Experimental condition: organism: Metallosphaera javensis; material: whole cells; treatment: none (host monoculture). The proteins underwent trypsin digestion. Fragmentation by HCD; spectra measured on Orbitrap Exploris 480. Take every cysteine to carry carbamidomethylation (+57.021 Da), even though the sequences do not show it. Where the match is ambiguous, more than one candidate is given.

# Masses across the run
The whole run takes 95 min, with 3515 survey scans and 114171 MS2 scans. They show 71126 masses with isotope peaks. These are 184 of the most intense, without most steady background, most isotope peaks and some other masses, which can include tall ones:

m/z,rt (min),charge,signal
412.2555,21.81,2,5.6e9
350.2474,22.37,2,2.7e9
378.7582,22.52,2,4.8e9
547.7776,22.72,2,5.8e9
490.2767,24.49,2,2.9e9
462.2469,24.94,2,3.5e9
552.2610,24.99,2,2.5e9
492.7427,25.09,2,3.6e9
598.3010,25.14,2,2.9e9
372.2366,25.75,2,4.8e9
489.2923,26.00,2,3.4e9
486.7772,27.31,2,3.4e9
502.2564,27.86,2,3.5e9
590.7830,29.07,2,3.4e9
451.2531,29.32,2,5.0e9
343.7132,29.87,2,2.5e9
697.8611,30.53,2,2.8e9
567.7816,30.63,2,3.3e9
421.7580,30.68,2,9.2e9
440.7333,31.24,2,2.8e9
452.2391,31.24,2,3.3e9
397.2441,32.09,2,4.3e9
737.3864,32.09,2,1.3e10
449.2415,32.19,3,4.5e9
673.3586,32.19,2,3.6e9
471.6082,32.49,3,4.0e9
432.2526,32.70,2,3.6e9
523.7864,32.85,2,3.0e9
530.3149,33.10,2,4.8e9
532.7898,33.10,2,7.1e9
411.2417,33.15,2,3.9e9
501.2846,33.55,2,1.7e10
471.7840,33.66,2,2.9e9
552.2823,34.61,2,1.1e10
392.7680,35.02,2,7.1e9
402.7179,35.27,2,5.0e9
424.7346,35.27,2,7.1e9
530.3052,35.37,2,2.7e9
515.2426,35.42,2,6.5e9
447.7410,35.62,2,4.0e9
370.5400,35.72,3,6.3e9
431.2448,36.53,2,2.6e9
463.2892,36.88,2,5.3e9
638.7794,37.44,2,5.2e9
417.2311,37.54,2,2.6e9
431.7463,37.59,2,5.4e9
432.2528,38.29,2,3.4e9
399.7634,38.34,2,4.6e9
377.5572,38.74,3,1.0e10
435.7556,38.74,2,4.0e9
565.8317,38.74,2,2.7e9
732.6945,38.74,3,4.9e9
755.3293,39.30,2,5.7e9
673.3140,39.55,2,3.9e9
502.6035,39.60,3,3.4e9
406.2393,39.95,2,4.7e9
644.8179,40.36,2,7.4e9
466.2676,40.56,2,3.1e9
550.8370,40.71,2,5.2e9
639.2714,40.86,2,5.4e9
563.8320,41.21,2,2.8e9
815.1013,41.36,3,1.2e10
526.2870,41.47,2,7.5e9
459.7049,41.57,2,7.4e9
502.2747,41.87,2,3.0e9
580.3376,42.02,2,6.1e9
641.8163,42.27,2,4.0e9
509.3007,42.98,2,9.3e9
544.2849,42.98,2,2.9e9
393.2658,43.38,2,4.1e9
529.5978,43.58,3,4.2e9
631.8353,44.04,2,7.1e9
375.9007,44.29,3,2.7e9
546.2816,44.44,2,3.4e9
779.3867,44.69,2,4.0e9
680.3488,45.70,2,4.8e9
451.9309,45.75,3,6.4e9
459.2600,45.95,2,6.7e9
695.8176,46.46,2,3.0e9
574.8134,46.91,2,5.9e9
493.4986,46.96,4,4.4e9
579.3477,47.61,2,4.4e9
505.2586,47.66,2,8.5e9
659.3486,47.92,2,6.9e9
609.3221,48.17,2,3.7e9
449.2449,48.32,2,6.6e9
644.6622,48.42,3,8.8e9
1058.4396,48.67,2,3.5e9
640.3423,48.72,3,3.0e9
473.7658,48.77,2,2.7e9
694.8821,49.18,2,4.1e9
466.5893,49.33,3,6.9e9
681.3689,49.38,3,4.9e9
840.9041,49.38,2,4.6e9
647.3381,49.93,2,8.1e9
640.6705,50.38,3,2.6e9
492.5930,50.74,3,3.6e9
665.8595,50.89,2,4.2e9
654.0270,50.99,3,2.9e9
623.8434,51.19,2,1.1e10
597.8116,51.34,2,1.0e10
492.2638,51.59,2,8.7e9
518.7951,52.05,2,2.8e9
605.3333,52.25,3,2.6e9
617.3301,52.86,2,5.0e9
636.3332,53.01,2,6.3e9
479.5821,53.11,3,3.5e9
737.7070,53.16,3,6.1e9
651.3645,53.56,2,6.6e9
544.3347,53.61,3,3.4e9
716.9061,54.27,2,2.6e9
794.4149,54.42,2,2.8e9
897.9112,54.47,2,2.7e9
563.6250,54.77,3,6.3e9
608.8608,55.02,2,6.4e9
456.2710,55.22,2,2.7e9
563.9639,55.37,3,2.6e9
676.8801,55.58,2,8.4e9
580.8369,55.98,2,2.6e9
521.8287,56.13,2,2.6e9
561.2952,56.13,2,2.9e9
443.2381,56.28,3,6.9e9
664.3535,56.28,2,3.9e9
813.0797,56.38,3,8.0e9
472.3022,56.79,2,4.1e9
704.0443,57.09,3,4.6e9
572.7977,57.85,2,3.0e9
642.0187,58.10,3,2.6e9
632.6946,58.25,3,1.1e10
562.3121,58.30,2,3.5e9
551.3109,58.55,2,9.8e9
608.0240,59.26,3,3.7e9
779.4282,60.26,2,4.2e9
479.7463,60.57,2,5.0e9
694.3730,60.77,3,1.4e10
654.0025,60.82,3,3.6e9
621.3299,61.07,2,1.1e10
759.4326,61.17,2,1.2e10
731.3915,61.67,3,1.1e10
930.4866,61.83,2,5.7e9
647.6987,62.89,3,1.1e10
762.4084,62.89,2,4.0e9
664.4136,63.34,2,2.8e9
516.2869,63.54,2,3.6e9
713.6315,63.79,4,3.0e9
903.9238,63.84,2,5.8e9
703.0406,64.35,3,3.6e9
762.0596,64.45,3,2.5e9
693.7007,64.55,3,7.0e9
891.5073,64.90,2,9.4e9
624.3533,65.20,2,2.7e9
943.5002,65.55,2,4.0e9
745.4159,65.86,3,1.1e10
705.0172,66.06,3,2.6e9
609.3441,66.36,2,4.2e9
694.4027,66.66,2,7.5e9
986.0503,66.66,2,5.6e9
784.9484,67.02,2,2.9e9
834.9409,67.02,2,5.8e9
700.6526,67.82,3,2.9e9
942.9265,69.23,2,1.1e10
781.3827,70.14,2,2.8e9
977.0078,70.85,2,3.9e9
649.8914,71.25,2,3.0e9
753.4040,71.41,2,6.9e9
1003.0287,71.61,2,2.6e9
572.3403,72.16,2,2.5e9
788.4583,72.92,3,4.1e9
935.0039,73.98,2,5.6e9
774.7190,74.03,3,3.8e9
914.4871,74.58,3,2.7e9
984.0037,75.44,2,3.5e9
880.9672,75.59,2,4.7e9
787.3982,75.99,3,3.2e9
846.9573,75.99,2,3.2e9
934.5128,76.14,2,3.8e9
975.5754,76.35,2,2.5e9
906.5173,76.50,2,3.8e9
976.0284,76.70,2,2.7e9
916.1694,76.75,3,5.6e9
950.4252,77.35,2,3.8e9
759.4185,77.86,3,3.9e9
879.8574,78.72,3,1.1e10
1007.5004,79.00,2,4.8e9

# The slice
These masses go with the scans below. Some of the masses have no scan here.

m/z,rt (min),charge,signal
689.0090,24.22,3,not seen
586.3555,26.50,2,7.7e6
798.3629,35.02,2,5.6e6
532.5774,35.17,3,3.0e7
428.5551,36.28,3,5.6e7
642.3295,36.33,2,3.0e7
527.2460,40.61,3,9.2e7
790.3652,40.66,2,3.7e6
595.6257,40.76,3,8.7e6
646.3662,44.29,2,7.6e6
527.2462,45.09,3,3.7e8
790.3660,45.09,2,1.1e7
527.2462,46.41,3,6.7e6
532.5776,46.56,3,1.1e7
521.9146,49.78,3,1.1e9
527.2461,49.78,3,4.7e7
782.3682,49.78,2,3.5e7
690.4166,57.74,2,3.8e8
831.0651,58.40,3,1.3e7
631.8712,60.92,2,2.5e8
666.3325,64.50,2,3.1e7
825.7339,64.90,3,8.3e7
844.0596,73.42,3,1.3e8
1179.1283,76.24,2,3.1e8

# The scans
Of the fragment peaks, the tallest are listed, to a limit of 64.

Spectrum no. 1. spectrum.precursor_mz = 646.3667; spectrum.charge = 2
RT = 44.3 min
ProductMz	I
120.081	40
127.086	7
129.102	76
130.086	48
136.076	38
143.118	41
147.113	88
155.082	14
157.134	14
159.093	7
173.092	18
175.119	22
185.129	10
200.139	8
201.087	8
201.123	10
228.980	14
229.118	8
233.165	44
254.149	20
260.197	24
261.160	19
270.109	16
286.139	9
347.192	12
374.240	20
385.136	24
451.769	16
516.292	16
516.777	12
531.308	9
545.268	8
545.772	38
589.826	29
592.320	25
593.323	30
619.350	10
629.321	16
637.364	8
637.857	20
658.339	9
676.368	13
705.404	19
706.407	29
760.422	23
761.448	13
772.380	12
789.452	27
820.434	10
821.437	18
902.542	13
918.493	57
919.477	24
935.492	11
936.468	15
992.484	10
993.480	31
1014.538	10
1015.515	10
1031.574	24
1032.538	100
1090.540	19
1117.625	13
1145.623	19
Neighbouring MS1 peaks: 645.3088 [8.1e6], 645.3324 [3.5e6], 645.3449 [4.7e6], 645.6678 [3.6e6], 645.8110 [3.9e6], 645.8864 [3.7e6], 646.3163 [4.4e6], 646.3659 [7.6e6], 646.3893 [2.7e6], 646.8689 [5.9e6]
Identified fragments: 147.113 is y1 | 129.102 is y1-H2O | 918.493 is b8 | 130.086 is y1-NH3 | 136.076 is imm Y | 589.826 is y10 2+ | 789.452 is b7 | 1031.574 is b9 | 760.422 is y6 | 637.857 is parent-NH3 2+ | 374.240 is y3 | 1145.623 is b10 | 516.292 is b9 2+ | 1117.625 is a10 | 637.364 is parent-H2O 2+
Putative peptide: LVVYGKEEINK, firm

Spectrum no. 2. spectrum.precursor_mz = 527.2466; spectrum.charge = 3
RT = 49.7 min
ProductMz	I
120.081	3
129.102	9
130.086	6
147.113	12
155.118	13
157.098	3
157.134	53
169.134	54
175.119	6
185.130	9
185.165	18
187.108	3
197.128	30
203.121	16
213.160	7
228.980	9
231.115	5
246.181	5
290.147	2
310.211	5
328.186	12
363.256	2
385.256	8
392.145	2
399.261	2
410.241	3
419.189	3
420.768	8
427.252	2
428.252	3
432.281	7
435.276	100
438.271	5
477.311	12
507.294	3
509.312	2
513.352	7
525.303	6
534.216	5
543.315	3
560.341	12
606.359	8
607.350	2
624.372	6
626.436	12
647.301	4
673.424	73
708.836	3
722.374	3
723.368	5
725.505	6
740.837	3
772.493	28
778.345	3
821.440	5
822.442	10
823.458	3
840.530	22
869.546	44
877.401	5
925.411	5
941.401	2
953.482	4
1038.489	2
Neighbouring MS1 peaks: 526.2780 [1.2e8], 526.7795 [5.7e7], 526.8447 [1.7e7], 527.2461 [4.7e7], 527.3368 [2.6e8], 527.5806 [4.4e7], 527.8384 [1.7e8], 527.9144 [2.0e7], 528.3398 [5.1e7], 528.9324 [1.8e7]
Identified fragments: 129.102 is a2 | 175.119 is y1 | 925.411 is y7 | 534.216 is y4 | 647.301 is y5 | 419.189 is y3 | 740.837 is y12 2+ | 708.836 is y12-CH4SO 2+ | 120.081 is imm F | 778.345 is y6 | 157.098 is b2 | 1038.489 is y8 | 290.147 is y2
Putative peptide: VGM[+15.9949]THIFMIDEDR, good

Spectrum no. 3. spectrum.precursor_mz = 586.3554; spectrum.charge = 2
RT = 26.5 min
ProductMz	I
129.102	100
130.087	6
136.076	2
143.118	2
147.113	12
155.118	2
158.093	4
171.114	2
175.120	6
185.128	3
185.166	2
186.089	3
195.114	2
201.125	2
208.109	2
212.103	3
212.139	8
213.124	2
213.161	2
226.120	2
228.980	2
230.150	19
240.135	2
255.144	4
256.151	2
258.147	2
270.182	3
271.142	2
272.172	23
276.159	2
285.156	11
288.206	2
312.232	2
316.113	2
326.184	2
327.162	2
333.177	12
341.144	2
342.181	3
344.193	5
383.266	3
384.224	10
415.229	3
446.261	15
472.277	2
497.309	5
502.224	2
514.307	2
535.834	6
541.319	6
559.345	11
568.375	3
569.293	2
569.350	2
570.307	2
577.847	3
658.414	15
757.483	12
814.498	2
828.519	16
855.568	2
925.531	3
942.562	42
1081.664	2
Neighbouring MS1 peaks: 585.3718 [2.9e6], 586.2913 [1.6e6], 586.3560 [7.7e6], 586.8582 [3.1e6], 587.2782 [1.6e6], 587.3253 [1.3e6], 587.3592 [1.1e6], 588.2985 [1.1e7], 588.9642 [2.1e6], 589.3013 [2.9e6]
Identified fragments: 129.102 is y1-H2O | 942.562 is y9 | 230.150 is b2 | 828.519 is y8 | 446.261 is y4 | 658.414 is y6 | 147.113 is y1 | 333.177 is y3 | 757.483 is y7 | 559.345 is y5 | 285.156 is internal NAV | 384.224 is internal NAVV | 212.139 is b2-H2O | 535.834 is y10 2+ | 130.087 is y1-NH3 | 344.193 is b3 | 158.093 is internal NA-CO | 186.089 is internal NA | 383.266 is internal AVVI | 925.531 is y9-NH3 | 270.182 is internal AVV | 415.229 is b4 | 577.847 is parent-NH3 2+ | 326.184 is b3-H2O | 213.124 is b2-NH3 | 276.159 is y2 | 258.147 is y2-H2O | 171.114 is internal AV | 185.166 is internal VI-CO | 143.118 is internal AV-CO | 213.161 is internal VI
Putative peptide: TKNAVVILGEK, firm

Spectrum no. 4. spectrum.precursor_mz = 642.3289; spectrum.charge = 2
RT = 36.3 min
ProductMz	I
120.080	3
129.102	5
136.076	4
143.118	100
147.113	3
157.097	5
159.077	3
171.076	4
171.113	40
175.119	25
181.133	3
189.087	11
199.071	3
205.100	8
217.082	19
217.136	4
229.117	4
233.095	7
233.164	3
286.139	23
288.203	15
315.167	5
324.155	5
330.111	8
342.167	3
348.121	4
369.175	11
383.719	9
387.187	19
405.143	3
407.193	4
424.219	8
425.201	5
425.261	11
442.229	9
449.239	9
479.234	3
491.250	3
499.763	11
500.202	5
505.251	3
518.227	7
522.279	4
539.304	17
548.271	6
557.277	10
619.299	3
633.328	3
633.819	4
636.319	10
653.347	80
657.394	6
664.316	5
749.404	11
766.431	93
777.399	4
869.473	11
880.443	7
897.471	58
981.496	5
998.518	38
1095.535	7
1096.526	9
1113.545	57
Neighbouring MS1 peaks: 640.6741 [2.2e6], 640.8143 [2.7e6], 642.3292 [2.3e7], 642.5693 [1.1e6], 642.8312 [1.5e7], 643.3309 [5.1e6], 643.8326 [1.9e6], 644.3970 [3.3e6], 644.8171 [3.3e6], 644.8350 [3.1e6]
Identified fragments: 143.118 is a2 | 766.431 is y6 | 653.347 is y5 | 897.471 is y7 | 1113.545 is y9 | 171.113 is b2 | 998.518 is y8 | 175.119 is y1 | 286.139 is b3 | 387.187 is b4 | 217.082 is internal DT | 539.304 is y4 | 288.203 is y2 | 749.404 is y6-NH3 | 425.261 is y3 | 499.763 is y8 2+ | 369.175 is b4-H2O | 189.087 is internal DT-CO | 636.319 is y5-NH3 | 557.277 is y9 2+ | 383.719 is y6 2+ | 449.239 is y7 2+ | 1096.526 is y9-NH3 | 330.111 is internal DTM-H2O | 205.100 is internal TM-CO | 233.095 is internal TM | 1095.535 is y9-H2O | 518.227 is b5 | 880.443 is y7-NH3 | 548.271 is y9-H2O 2+ | 981.496 is y8-NH3 | 348.121 is internal DTM | 229.117 is internal LD | 633.819 is parent-NH3 2+ | 522.279 is y4-NH3 | 199.071 is internal DT-H2O | 491.250 is y8-NH3 2+ | 479.234 is internal INNH | 633.328 is parent-H2O 2+
Putative peptide: GLDTMINNHLR, firm

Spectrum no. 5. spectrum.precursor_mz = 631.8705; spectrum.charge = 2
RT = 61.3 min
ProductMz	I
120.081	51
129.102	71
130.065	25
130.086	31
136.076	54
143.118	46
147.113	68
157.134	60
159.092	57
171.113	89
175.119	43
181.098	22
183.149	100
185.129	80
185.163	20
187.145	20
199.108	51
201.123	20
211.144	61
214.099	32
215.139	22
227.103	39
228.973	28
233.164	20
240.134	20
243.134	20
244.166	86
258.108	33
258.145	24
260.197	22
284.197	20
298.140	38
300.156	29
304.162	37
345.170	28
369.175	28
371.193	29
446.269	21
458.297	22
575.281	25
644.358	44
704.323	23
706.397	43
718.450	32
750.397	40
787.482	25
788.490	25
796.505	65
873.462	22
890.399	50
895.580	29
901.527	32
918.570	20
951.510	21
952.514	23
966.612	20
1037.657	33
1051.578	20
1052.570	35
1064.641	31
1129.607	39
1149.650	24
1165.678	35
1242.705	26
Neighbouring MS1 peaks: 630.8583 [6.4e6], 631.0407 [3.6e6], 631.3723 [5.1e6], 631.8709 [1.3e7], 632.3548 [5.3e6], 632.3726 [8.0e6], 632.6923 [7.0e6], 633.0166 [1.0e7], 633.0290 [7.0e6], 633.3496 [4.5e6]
Identified fragments: 171.113 is b2 | 244.166 is y2 | 129.102 is y1-H2O | 147.113 is y1 | 120.081 is imm F | 143.118 is a2 | 718.450 is y6 | 130.086 is y1-NH3 | 258.145 is b3 | 1149.650 is y11 | 458.297 is y4 | 240.134 is b3-H2O | 918.570 is y8
Putative peptide: LGSSSLFITLPK, firm

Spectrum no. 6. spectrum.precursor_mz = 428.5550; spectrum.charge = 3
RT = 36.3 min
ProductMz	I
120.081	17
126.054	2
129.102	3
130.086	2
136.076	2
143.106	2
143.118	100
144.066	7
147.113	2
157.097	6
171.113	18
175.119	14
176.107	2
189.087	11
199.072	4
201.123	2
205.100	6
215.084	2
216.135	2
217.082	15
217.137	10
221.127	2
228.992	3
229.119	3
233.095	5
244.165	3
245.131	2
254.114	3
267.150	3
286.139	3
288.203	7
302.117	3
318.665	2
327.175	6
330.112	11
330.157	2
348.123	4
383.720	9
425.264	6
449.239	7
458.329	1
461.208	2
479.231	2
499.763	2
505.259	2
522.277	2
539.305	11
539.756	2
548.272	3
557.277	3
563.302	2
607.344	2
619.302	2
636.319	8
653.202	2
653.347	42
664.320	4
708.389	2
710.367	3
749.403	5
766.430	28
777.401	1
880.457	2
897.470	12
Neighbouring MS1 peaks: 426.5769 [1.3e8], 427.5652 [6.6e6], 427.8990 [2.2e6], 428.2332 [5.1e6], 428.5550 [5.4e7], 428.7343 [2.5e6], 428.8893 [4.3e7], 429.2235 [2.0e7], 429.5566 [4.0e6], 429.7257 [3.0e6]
The same neutral mass as scan 4, in a different charge state and at about the same time. Recurring here: that scan's y4, y5, y6, y6 2+, y7, y7 2+, y8 2+ and y9 2+.
Identified fragments: 143.118 is a2 | 653.347 is y5 | 766.430 is y6 | 171.113 is b2 | 217.082 is internal DT | 175.119 is y1 | 897.470 is y7 | 189.087 is internal DT-CO | 539.305 is y4 | 330.112 is internal DTM-H2O | 217.137 is internal MI-CO | 383.720 is y6 2+ | 636.319 is y5-NH3 | 288.203 is y2 | 449.239 is y7 2+ | 205.100 is internal TM-CO | 425.264 is y3 | 327.175 is y5 2+ | 749.403 is y6-NH3 | 233.095 is internal TM | 348.123 is internal DTM | 199.072 is internal DT-H2O | 548.272 is y9-H2O 2+ | 229.119 is internal LD | 286.139 is b3 | 557.277 is y9 2+ | 499.763 is y8 2+ | 245.131 is internal MI | 318.665 is y5-NH3 2+ | 201.123 is internal LD-CO | 522.277 is y4-NH3 | 461.208 is internal LDTM | 215.084 is internal TM-H2O
Putative peptide: GLDTMINNHLR, firm

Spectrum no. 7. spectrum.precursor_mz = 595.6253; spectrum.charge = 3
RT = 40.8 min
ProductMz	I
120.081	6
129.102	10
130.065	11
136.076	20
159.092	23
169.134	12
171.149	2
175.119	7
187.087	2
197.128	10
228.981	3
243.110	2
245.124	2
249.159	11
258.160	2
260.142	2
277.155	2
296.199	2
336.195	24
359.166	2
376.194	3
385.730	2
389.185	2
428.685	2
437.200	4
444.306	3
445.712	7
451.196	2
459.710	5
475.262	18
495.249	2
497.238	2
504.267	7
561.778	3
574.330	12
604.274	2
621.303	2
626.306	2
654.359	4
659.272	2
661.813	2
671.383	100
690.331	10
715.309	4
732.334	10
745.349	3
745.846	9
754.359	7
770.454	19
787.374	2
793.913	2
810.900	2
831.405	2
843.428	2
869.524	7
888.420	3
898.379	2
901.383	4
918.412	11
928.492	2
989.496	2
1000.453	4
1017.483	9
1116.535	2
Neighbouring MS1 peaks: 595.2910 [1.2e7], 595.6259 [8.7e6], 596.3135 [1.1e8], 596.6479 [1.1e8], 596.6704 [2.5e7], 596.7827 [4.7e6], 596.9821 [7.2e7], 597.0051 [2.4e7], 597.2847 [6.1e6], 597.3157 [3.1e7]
Identified fragments: 136.076 is imm Y | 249.159 is a2 | 690.331 is y12 2+ | 745.846 is y13-NH3 2+ | 175.119 is y1 | 504.267 is y8 2+ | 754.359 is y13 2+ | 120.081 is imm F | 745.349 is y13-H2O 2+ | 561.778 is y9 2+ | 444.306 is y3 | 277.155 is b2 | 661.813 is y11 2+ | 843.428 is y7-NH3 | 810.900 is y14 2+ | 626.306 is y10 2+
Putative peptide: YLQGAEDFTAEDRLR picked at isotope +1, firm

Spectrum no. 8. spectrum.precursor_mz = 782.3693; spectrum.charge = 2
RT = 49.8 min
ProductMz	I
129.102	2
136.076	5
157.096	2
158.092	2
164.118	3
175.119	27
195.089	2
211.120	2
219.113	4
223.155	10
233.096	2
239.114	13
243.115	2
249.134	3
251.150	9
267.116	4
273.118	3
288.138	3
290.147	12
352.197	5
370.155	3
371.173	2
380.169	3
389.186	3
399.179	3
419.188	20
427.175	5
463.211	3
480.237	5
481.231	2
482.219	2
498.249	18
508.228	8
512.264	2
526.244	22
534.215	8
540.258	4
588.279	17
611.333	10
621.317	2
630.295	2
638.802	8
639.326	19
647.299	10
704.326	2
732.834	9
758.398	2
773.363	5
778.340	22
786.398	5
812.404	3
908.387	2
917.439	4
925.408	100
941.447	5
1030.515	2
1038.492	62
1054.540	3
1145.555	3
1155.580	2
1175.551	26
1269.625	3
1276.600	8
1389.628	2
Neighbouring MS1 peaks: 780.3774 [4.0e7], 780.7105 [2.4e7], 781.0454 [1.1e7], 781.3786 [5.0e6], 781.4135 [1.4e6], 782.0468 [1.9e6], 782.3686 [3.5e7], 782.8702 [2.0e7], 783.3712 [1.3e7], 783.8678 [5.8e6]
Compared with scan 2, the neutral mass is about 15.99 Da lighter. Shared peaks include that scan's y1, y2, y3, y4, y5, y6, y7 and y8. Shifted by that mass, divided by the ion's charge: that scan's y12 2+ to 732.834.
Identified fragments: 925.408 is y7 | 1038.492 is y8 | 175.119 is y1 | 1175.551 is y9 | 526.244 is b5 | 778.340 is y6 | 419.188 is y3 | 639.326 is b6 | 498.249 is a5 | 588.279 is y9 2+ | 239.114 is internal TH | 290.147 is y2 | 611.333 is a6 | 647.299 is y5 | 223.155 is internal HI-CO | 251.150 is internal HI | 732.834 is y12 2+ | 1276.600 is y10 | 534.215 is y4 | 638.802 is y10 2+ | 427.175 is internal GMTH | 786.398 is b7 | 352.197 is internal THI | 773.363 is parent-H2O 2+ | 917.439 is b8 | 288.138 is b3 | 370.155 is internal MTH | 1145.555 is b10 | 389.186 is b4 | 463.211 is y7 2+ | 273.118 is y2-NH3 | 211.120 is internal TH-CO | 157.096 is b2 | 371.173 is b4-H2O | 621.317 is b6-H2O | 630.295 is y10-NH3 2+ | 704.326 is y11 2+ | 758.398 is a7 | 158.092 is y1-NH3 | 1030.515 is b9 | 129.102 is a2 | 1389.628 is b12 | 908.387 is y7-NH3 | 233.096 is internal MT
Putative peptide: VGMTHIFMIDEDR, firm

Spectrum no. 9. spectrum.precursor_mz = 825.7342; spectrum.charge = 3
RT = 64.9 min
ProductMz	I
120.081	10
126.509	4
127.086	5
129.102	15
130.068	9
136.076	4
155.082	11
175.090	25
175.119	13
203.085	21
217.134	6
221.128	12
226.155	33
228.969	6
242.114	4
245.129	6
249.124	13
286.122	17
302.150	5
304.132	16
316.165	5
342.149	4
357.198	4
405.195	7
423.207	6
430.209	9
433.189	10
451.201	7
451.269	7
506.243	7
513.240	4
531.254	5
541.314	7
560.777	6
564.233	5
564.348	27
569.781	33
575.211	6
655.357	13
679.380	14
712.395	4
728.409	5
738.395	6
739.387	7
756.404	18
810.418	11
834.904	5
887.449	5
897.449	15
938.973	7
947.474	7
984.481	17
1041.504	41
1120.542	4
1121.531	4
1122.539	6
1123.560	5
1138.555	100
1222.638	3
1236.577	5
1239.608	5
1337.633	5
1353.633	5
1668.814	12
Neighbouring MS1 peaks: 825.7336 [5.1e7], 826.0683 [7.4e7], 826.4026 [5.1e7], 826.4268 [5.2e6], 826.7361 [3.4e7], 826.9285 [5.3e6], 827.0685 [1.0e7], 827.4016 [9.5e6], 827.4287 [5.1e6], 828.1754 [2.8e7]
Identified fragments: -
Putative peptide: none found

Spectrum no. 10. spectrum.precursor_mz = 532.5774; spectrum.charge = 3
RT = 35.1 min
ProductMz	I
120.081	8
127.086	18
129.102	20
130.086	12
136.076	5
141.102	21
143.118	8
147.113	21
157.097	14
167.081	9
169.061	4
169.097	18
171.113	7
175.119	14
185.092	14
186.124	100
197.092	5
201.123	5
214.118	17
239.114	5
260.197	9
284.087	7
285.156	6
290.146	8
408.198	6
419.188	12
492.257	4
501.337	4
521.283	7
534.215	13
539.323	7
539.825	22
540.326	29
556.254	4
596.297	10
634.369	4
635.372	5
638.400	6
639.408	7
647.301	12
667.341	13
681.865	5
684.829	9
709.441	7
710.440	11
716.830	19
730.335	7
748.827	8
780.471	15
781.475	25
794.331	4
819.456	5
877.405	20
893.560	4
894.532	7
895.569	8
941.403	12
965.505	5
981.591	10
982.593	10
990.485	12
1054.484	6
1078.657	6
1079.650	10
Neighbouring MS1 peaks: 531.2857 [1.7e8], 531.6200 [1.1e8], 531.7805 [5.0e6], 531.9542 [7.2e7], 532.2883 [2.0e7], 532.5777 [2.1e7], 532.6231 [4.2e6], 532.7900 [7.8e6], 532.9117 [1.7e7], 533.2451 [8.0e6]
Relative to scan 2, the neutral mass is about 15.99 Da heavier. Recurring here: that scan's b2, y1, y2, y3, y4 and y5. Moved by the same mass, divided by the ion's charge: scan 2's y6 to 794.331, y7 to 941.403, y8 to 1054.484, y12 2+ to 748.827.
Identified fragments: 877.405 is y7-CH4SO | 129.102 is a2 | 716.830 is y12-CH4SO 2+ | 175.119 is y1 | 157.097 is b2 | 534.215 is y4 | 419.188 is y3 | 647.301 is y5 | 941.403 is y7 | 990.485 is y8-CH4SO | 120.081 is imm F | 748.827 is y12 2+ | 290.146 is y2 | 730.335 is y6-CH4SO | 1054.484 is y8 | 794.331 is y6
Putative peptide: VGM[+15.9949]THIFM[+15.9949]IDEDR, firm
Probable co-eluting peptide: NVEGDPSIAAHQIIK/3 at m/z 531.29, with 147.113 is y1 | 214.118 is b2 | 260.197 is y2 | 501.337 is y4 | 638.400 is y5 | 780.471 is y7 | 893.560 is y8

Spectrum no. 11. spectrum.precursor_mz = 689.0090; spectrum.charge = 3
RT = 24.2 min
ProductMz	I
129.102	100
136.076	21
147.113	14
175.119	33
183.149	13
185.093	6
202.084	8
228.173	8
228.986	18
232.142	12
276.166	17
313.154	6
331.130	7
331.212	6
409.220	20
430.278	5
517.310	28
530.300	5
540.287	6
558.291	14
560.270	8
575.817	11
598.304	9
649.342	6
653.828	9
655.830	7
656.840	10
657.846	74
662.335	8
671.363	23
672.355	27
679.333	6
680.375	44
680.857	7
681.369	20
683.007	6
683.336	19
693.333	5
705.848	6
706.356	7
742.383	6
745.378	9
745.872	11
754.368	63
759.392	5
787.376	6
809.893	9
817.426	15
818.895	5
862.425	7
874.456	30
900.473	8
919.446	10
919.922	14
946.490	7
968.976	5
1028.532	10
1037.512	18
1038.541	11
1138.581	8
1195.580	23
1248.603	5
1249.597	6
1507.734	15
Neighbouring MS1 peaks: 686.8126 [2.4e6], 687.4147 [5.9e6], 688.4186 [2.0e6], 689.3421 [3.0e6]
Identified fragments: 754.368 is y14 2+ | 680.375 is y6 | 175.119 is y1 | 874.456 is y8 | 517.310 is y5 | 1195.580 is y11 | 136.076 is imm Y | 409.220 is y7 2+ | 683.336 is parent-NH3 3+ | 1037.512 is y9 | 1507.734 is y14 | 817.426 is y7 | 558.291 is b5 | 232.142 is y2 | 745.872 is y14-NH3 2+ | 919.446 is y17 2+ | 745.378 is y14-H2O 2+ | 653.828 is y12-NH3 2+ | 809.893 is y15-H2O 2+ | 598.304 is y11 2+ | 202.084 is internal NS | 1138.581 is y10 | 228.173 is b2 | 662.335 is y12 2+ | 862.425 is y16 2+ | 705.848 is y13 2+ | 742.383 is b7 | 683.007 is parent-H2O 3+ | 331.212 is y3 | 185.093 is internal PS | 313.154 is internal PSQ | 1249.597 is b12 13C | 540.287 is b5-H2O | 693.333 is b13 2+ | 968.976 is y18 2+ | 1248.603 is b12 | 818.895 is y15 2+ | 430.278 is y4 | 530.300 is a5
Putative peptide: KVNSEPSQGTYGHYSVVGR, firm

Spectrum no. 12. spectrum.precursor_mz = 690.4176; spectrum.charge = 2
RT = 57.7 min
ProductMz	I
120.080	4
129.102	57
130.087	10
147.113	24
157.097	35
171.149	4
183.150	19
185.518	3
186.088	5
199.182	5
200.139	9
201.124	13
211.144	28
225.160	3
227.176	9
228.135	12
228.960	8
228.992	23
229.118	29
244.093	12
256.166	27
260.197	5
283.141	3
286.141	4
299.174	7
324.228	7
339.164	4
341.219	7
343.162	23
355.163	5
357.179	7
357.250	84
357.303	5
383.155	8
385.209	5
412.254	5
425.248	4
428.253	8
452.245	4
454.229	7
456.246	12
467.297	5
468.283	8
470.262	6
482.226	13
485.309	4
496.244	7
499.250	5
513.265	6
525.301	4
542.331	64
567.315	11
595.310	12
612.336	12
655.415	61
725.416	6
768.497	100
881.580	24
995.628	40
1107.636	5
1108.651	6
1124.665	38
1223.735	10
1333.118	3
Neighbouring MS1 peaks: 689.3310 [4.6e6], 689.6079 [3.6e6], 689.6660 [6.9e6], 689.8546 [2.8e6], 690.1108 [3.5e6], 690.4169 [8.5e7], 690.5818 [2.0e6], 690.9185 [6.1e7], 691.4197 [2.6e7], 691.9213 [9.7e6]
Identified fragments: 768.497 is y7 | 357.250 is y3 | 542.331 is y5 | 655.415 is y6 | 129.102 is a2 | 995.628 is y9 | 1124.665 is y10 | 157.097 is b2 | 229.118 is internal VE | 211.144 is internal PI | 256.166 is b3 | 147.113 is y1 | 881.580 is y8 | 343.162 is internal VEN | 183.150 is internal PI-CO | 201.124 is internal VE-CO | 482.226 is b5-NH3 | 456.246 is internal VENI | 228.135 is internal NI | 244.093 is internal EN | 612.336 is b6 | 595.310 is b6-NH3 | 130.087 is y1-NH3 | 1223.735 is y11 | 227.176 is internal II | 200.139 is internal NI-CO | 468.283 is y4-NH3 | 341.219 is internal NII | 357.179 is internal ENI | 299.174 is internal IGQ | 470.262 is internal ENII | 725.416 is b7 | 186.088 is internal GQ | 385.209 is b4 | 260.197 is y2 | 467.297 is y4-H2O | 499.250 is b5 | 412.254 is internal IIGQ | 199.182 is internal II-CO | 1107.636 is y10-NH3 | 525.301 is y5-NH3 | 339.164 is internal ENI-H2O | 485.309 is y4 | 283.141 is internal GQP
Putative peptide: GVVENIIIGQPIK, firm

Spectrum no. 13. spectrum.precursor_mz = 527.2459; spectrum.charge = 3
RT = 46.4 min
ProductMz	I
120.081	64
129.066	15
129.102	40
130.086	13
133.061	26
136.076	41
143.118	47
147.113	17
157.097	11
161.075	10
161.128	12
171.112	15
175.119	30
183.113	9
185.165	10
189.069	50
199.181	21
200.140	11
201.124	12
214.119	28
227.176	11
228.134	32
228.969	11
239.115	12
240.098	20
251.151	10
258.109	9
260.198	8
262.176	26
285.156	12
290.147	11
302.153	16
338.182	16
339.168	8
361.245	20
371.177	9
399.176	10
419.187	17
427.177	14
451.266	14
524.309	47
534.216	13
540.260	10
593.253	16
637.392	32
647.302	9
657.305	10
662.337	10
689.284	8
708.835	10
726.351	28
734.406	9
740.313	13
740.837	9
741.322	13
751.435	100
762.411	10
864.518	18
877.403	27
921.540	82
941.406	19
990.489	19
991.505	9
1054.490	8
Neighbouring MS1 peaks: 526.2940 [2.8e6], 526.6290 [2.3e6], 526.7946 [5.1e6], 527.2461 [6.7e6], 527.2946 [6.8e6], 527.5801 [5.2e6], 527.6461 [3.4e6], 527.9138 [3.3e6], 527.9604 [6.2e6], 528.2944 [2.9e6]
The same precursor as scan 2, but 3 min earlier. A modification may sit on another residue here, which would move the fragments between the two sites. The peaks in common include scan 2's b2, y1, y2, y3, y4, y5 and y12 2+.
Identified fragments: 120.081 is imm F | 129.102 is a2 | 175.119 is y1 | 877.403 is y7-CH4SO | 941.406 is y7 | 990.489 is y8-CH4SO | 419.187 is y3 | 534.216 is y4 | 290.147 is y2 | 157.097 is b2 | 708.835 is y12-CH4SO 2+ | 371.177 is b4-H2O | 647.302 is y5 | 740.837 is y12 2+ | 1054.490 is y8
Putative peptide: VGMTHIFM[+15.9949]IDEDR, firm

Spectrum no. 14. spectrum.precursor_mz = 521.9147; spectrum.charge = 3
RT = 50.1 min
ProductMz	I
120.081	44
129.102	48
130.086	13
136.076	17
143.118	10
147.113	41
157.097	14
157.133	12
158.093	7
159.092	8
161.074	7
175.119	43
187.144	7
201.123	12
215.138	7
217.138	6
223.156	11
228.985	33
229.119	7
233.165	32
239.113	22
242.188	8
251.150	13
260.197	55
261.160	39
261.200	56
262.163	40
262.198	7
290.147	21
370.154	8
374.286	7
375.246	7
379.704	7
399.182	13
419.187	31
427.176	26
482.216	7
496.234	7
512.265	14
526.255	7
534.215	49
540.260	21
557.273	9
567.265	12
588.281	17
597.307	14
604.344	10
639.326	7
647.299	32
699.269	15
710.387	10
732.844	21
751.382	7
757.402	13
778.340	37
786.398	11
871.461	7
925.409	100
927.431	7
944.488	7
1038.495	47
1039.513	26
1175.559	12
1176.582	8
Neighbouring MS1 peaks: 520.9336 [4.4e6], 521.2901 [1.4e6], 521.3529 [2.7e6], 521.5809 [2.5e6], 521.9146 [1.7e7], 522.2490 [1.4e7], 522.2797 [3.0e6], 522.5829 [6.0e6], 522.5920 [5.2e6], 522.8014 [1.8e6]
Same neutral mass as scan 8, in a different charge state and at about the same time. The peaks in common include that scan's y3, y4, y5, y6, y7, y8, y9 and y9 2+.
Identified fragments: 925.409 is y7 | 534.215 is y4 | 129.102 is a2 | 1038.495 is y8 | 120.081 is imm F | 175.119 is y1 | 261.160 is internal IF | 778.340 is y6 | 233.165 is internal IF-CO | 647.299 is y5 | 419.187 is y3 | 427.176 is internal GMTH | 239.113 is internal TH | 290.147 is y2 | 588.281 is y9 2+ | 157.097 is b2 | 251.150 is internal HI | 1175.559 is y9 | 201.123 is internal ID-CO | 786.398 is b7 | 223.156 is internal HI-CO | 370.154 is internal MTH | 639.326 is b6 | 158.093 is y1-NH3 | 229.119 is internal ID
Putative peptide: VGMTHIFMIDEDR, firm

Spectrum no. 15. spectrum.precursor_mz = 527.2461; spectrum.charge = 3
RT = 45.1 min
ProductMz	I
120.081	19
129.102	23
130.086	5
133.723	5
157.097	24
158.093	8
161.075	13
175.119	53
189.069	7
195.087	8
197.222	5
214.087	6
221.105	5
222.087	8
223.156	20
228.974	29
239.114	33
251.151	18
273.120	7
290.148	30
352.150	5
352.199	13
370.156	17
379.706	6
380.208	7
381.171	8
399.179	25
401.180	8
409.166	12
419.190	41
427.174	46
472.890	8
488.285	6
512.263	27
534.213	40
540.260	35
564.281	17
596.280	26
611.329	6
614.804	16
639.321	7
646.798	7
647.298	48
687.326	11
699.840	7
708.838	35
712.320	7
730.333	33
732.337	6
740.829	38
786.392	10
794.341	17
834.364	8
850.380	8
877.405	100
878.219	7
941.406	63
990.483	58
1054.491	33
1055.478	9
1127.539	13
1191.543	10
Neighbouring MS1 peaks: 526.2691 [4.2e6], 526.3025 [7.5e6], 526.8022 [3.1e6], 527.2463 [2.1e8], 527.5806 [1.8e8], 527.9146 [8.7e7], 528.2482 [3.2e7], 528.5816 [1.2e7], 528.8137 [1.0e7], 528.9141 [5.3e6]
The same precursor as scan 13. Shared peaks include that scan's y1, y2, y3, y4, y5, y7, y8 and y12 2+.
Identified fragments: 877.405 is y7-CH4SO | 941.406 is y7 | 990.483 is y8-CH4SO | 175.119 is y1 | 647.298 is y5 | 427.174 is internal GMTH | 419.190 is y3 | 534.213 is y4 | 740.829 is y12 2+ | 239.114 is internal TH | 1054.491 is y8 | 730.333 is y6-CH4SO | 290.148 is y2 | 596.280 is y9 2+ | 157.097 is b2 | 129.102 is a2 | 223.156 is internal HI-CO | 120.081 is imm F | 251.151 is internal HI | 370.156 is internal MTH | 564.281 is y9-CH4SO 2+ | 794.341 is y6 | 614.804 is y10-CH4SO 2+ | 161.075 is internal GM-CO | 352.199 is internal THI | 1191.543 is y9 | 786.392 is b7 | 158.093 is y1-NH3 | 401.180 is y3-H2O | 646.798 is y10 2+ | 712.320 is y11 2+ | 639.321 is b6 | 189.069 is internal GM | 273.120 is y2-NH3 | 611.329 is a6 | 221.105 is internal TH-H2O
Putative peptide: VGMTHIFM[+15.9949]IDEDR, firm

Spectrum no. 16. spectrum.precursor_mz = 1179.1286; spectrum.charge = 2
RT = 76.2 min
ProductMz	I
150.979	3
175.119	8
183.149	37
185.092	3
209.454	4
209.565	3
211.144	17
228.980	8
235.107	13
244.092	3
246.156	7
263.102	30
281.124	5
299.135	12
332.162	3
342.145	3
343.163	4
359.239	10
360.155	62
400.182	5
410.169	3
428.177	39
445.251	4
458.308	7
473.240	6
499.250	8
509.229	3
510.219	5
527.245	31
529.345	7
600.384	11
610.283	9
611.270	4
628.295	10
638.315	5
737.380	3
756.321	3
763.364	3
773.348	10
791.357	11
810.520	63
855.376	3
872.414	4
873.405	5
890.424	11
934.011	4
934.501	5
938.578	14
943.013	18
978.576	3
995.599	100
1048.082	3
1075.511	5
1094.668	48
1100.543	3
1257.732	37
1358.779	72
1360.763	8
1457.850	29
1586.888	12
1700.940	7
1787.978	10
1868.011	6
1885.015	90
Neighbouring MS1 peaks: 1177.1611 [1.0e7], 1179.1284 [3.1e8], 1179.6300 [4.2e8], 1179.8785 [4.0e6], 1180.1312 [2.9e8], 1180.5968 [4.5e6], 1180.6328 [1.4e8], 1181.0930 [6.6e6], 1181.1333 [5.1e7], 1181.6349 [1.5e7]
Identified fragments: -
Putative peptide: none found

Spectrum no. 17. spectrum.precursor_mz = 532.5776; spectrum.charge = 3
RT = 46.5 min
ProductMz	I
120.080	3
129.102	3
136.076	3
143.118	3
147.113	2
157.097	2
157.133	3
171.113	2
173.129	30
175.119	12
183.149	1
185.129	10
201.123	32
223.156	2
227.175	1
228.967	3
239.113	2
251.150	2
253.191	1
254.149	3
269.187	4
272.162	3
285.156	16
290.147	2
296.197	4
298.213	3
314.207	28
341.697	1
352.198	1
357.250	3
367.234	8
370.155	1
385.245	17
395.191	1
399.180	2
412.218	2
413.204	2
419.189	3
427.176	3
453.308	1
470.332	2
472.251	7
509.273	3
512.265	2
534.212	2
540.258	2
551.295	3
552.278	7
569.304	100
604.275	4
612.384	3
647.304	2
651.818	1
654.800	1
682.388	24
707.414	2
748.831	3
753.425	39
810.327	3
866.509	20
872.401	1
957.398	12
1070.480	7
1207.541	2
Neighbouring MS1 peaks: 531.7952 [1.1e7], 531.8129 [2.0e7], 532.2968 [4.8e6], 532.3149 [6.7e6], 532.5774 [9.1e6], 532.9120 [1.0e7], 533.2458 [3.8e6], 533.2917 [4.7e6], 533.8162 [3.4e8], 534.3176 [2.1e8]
Identified fragments: 957.398 is y7 | 175.119 is y1 | 1070.480 is y8 | 604.275 is y9 2+ | 419.189 is y3 | 810.327 is y6 | 120.080 is imm F | 129.102 is a2 | 748.831 is y12 2+ | 534.212 is y4 | 157.097 is b2 | 290.147 is y2 | 647.304 is y5 | 1207.541 is y9 | 654.800 is y10 2+
Putative peptide: VGMTHIFM[+31.9898]IDEDR, tentative

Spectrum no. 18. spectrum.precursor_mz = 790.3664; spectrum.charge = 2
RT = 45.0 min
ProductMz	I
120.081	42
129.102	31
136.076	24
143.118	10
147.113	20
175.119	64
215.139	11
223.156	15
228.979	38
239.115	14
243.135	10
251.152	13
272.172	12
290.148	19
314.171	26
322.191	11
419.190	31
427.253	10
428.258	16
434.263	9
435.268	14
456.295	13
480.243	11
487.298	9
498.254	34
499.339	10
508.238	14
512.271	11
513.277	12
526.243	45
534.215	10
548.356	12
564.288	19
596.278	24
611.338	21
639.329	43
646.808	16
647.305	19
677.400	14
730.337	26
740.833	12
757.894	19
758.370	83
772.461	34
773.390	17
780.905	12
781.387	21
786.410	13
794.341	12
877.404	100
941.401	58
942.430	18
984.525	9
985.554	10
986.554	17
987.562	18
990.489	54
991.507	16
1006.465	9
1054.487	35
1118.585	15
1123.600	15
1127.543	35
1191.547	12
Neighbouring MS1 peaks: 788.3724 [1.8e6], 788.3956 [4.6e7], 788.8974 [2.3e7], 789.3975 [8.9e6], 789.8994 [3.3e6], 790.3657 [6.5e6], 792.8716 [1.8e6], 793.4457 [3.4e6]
The same neutral mass as scan 2, in a different charge state, but 5 min earlier. A modification may sit on another residue here, which would move the fragments between the two sites. Recurring here: scan 2's y1, y2, y3, y4, y5 and y12 2+.
Identified fragments: 877.404 is y7-CH4SO | 758.370 is parent-CH4SO 2+ | 175.119 is y1 | 941.401 is y7 | 990.489 is y8-CH4SO | 526.243 is b5 | 639.329 is b6 | 120.081 is imm F | 1054.487 is y8 | 1127.543 is y9-CH4SO | 498.254 is a5 | 419.190 is y3 | 129.102 is a2 | 730.337 is y6-CH4SO | 596.278 is y9 2+ | 611.338 is a6 | 647.305 is y5 | 290.148 is y2 | 646.808 is y10 2+ | 508.238 is b5-H2O | 786.410 is b7 | 1191.547 is y9 | 794.341 is y6 | 740.833 is y12 2+ | 534.215 is y4
Putative peptide: VGMTHIFM[+15.9949]IDEDR, firm

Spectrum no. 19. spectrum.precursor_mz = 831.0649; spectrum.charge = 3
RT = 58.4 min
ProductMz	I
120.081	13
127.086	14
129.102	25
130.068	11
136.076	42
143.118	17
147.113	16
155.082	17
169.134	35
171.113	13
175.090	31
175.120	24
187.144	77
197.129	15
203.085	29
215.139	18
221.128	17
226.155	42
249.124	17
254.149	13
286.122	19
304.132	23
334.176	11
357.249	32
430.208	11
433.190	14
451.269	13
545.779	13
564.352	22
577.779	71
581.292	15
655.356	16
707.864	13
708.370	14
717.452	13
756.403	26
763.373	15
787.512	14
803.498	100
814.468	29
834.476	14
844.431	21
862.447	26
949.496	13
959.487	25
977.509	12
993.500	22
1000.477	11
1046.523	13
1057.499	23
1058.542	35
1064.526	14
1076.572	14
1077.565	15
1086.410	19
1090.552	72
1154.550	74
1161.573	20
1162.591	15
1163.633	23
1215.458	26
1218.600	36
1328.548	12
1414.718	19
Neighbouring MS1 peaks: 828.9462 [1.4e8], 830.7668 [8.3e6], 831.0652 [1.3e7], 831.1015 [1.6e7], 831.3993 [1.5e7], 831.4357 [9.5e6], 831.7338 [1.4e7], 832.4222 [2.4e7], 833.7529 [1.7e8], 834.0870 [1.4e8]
Identified fragments: 1154.550 is y10 | 1090.552 is y10-CH4SO | 577.779 is y10 2+ | 136.076 is imm Y | 1218.600 is b11-H2O | 175.090 is a2 | 203.085 is b2 | 129.102 is y1-H2O | 304.132 is b3 | 1057.499 is y9 | 993.500 is y9-CH4SO | 286.122 is b3-H2O | 147.113 is y1 | 433.190 is b4-H2O | 120.081 is imm F | 545.779 is y10-CH4SO 2+ | 1000.477 is y8
Putative peptide: MATFMPKPFANTPGSS[+27.9949]M[+15.9949]DIYLK, speculative / MATFMPKPFANTPGS[+27.9949]SM[+15.9949]DIYLK, speculative
The site of the modification is ambiguous.

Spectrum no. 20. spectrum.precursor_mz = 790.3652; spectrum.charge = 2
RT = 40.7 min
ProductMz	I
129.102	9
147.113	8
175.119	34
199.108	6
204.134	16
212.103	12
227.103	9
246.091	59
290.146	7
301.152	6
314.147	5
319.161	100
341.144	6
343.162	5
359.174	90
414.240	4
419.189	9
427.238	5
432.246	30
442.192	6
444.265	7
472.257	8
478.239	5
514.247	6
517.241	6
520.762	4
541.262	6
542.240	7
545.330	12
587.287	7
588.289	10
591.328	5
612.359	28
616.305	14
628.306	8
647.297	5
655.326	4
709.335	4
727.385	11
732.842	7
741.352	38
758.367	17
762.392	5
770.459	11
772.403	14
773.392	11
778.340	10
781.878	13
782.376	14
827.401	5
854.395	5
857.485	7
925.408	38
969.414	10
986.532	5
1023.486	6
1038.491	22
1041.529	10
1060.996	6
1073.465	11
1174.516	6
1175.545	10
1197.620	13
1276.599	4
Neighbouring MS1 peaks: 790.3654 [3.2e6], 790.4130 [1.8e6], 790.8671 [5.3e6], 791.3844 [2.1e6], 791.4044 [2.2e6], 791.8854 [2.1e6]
The same neutral mass as scan 13, at another charge, but 6 min earlier. A modification may sit on another residue here, which would move the fragments between the two sites. Recurring here: that scan's y1, y2, y3 and y5.
Identified fragments: 319.161 is b6-H2O 2+ | 925.408 is y7 | 175.119 is y1 | 1038.491 is y8 | 758.367 is parent-CH4SO 2+ | 1175.545 is y9 | 778.340 is y6 | 129.102 is a2 | 419.189 is y3 | 290.146 is y2 | 542.240 is b5 | 514.247 is a5 | 591.328 is b6-CH4SO | 478.239 is b5-CH4SO | 647.297 is y5 | 655.326 is b6 | 1276.599 is y10
Putative peptide: VGM[+15.9949]THIFMIDEDR, firm

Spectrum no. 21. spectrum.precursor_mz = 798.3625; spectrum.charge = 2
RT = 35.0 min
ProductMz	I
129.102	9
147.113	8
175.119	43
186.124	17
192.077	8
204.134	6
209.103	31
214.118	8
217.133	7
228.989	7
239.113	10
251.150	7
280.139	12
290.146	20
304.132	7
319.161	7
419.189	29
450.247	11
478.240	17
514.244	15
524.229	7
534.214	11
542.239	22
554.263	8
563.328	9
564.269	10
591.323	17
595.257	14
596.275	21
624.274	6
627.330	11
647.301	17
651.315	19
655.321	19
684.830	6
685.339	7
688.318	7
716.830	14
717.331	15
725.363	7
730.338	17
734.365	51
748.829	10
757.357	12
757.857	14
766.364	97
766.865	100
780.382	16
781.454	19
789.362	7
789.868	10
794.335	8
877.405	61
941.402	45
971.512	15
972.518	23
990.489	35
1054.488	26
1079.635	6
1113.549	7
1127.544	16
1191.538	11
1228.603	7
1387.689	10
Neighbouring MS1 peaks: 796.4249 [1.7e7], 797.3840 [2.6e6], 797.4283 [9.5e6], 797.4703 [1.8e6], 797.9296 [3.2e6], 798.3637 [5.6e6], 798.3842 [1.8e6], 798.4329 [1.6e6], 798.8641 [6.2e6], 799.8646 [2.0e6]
Same neutral mass as scan 10, in a different charge state and at about the same time. Shared peaks include scan 10's y2, y3, y4, y5, y6, y7, y8 and y12 2+.
Identified fragments: 766.865 is parent-CH4SO 2+ 13C | 766.364 is parent-CH4SO 2+ | 877.405 is y7-CH4SO | 941.402 is y7 | 175.119 is y1 | 990.489 is y8-CH4SO | 419.189 is y3 | 1054.488 is y8 | 542.239 is b5 | 596.275 is y9 2+ | 290.146 is y2 | 655.321 is b6 | 591.323 is b6-CH4SO | 478.240 is b5-CH4SO | 730.338 is y6-CH4SO | 647.301 is y5 | 1127.544 is y9-CH4SO | 514.244 is a5 | 717.331 is y12-CH4SO 2+ 13C | 716.830 is y12-CH4SO 2+ | 1191.538 is y9 | 534.214 is y4 | 627.330 is a6 | 748.829 is y12 2+ | 789.868 is parent-H2O 2+ 13C | 129.102 is a2 | 794.335 is y6 | 1228.603 is y10-CH4SO | 524.229 is b5-H2O | 789.362 is parent-H2O 2+ | 304.132 is b3 | 319.161 is b6-H2O 2+
Putative peptide: VGM[+15.9949]THIFM[+15.9949]IDEDR, firm

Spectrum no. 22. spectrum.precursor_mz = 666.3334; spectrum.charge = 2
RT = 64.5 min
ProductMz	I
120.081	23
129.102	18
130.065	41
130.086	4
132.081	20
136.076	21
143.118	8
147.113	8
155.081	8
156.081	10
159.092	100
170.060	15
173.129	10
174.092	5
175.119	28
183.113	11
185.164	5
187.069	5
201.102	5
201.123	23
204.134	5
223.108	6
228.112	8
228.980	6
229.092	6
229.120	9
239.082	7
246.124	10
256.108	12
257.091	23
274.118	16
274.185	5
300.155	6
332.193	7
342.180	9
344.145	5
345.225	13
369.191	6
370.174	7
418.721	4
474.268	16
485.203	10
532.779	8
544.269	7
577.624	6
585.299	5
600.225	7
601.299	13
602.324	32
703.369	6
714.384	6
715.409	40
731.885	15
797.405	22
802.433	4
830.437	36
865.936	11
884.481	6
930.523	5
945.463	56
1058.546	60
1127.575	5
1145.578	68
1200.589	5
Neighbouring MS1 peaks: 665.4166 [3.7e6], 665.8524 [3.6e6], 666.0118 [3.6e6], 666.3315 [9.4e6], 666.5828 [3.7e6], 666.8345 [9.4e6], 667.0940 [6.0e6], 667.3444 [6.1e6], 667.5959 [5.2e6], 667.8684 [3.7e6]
Identified fragments: 159.092 is imm W | 1145.578 is y10 | 1058.546 is y9 | 945.463 is y8 | 715.409 is y6 | 830.437 is y7 | 602.324 is y5 | 175.119 is y1 | 201.123 is internal SL | 474.268 is y4 | 274.118 is b2 | 345.225 is y3 | 256.108 is b2-H2O | 183.113 is internal SL-H2O | 246.124 is a2 | 173.129 is internal SL-CO | 229.120 is internal LD | 369.191 is b3-H2O | 300.155 is internal EAV | 585.299 is y5-NH3 | 274.185 is y2 | 1127.575 is y10-H2O | 344.145 is internal LDD
Putative peptide: WSLDDLQEAVR, firm

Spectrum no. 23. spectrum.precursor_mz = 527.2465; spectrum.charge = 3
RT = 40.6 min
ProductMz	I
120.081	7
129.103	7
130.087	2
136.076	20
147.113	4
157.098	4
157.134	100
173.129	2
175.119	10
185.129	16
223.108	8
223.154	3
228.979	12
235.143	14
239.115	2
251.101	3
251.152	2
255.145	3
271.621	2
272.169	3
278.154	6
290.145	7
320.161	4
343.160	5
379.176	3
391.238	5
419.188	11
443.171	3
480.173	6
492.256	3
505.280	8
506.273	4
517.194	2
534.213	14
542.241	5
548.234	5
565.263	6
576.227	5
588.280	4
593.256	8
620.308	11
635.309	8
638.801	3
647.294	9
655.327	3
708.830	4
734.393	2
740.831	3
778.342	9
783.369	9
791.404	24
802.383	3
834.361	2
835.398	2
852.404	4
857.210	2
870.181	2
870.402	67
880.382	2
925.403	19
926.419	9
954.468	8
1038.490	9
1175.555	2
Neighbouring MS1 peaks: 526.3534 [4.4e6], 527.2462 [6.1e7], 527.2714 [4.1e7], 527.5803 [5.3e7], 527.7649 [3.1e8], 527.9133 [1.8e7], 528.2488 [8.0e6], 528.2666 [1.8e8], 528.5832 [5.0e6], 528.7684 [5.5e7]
The same precursor as scan 2, but 9 min earlier. Shared peaks include that scan's y2, y3, y4, y5, y6, y7, y8 and y12 2+.
Identified fragments: 925.403 is y7 | 534.213 is y4 | 419.188 is y3 | 175.119 is y1 | 647.294 is y5 | 1038.490 is y8 | 778.342 is y6 | 129.103 is a2 | 120.081 is imm F | 290.145 is y2 | 542.241 is b5 | 708.830 is y12-CH4SO 2+ | 588.280 is y9 2+ | 157.098 is b2 | 740.831 is y12 2+ | 443.171 is internal GM[+15.9949]TH | 655.327 is b6 | 638.801 is y10 2+ | 802.383 is b7 | 1175.555 is y9 | 517.194 is y4-NH3 | 271.621 is b5 2+
Putative peptide: VGM[+15.9949]THIFMIDEDR, firm
Probable co-eluting peptide: AISYDNLMK/2 at m/z 527.76, with 147.113 is y1 | 185.129 is b2 | 278.154 is y2 | 391.238 is y3 | 505.280 is y4 | 620.308 is y5 | 783.369 is y6 | 870.402 is y7

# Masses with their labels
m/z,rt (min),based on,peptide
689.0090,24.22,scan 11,KVNSEPSQGTYGHYSVVGR
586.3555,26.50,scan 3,TKNAVVILGEK
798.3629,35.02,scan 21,VGM[+15.9949]THIFM[+15.9949]IDEDR
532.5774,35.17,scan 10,VGM[+15.9949]THIFM[+15.9949]IDEDR
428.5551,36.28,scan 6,GLDTMINNHLR
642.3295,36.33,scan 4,GLDTMINNHLR
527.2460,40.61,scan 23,VGM[+15.9949]THIFMIDEDR
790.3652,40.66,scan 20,VGM[+15.9949]THIFMIDEDR
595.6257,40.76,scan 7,YLQGAEDFTAEDRLR picked at isotope +1
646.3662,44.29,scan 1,LVVYGKEEINK
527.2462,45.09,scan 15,VGMTHIFM[+15.9949]IDEDR
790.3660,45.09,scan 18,VGMTHIFM[+15.9949]IDEDR
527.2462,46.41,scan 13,VGMTHIFM[+15.9949]IDEDR
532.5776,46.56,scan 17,VGMTHIFM[+31.9898]IDEDR (only a guess)
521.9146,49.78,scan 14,VGMTHIFMIDEDR
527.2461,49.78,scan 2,VGM[+15.9949]THIFMIDEDR
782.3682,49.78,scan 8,VGMTHIFMIDEDR
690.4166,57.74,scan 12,GVVENIIIGQPIK
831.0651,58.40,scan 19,MATFMPKPFANTPGSS[+27.9949]M[+15.9949]DIYLK (only a guess)
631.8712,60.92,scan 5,LGSSSLFITLPK
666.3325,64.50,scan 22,WSLDDLQEAVR
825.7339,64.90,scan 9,unknown
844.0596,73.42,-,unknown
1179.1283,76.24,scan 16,unknown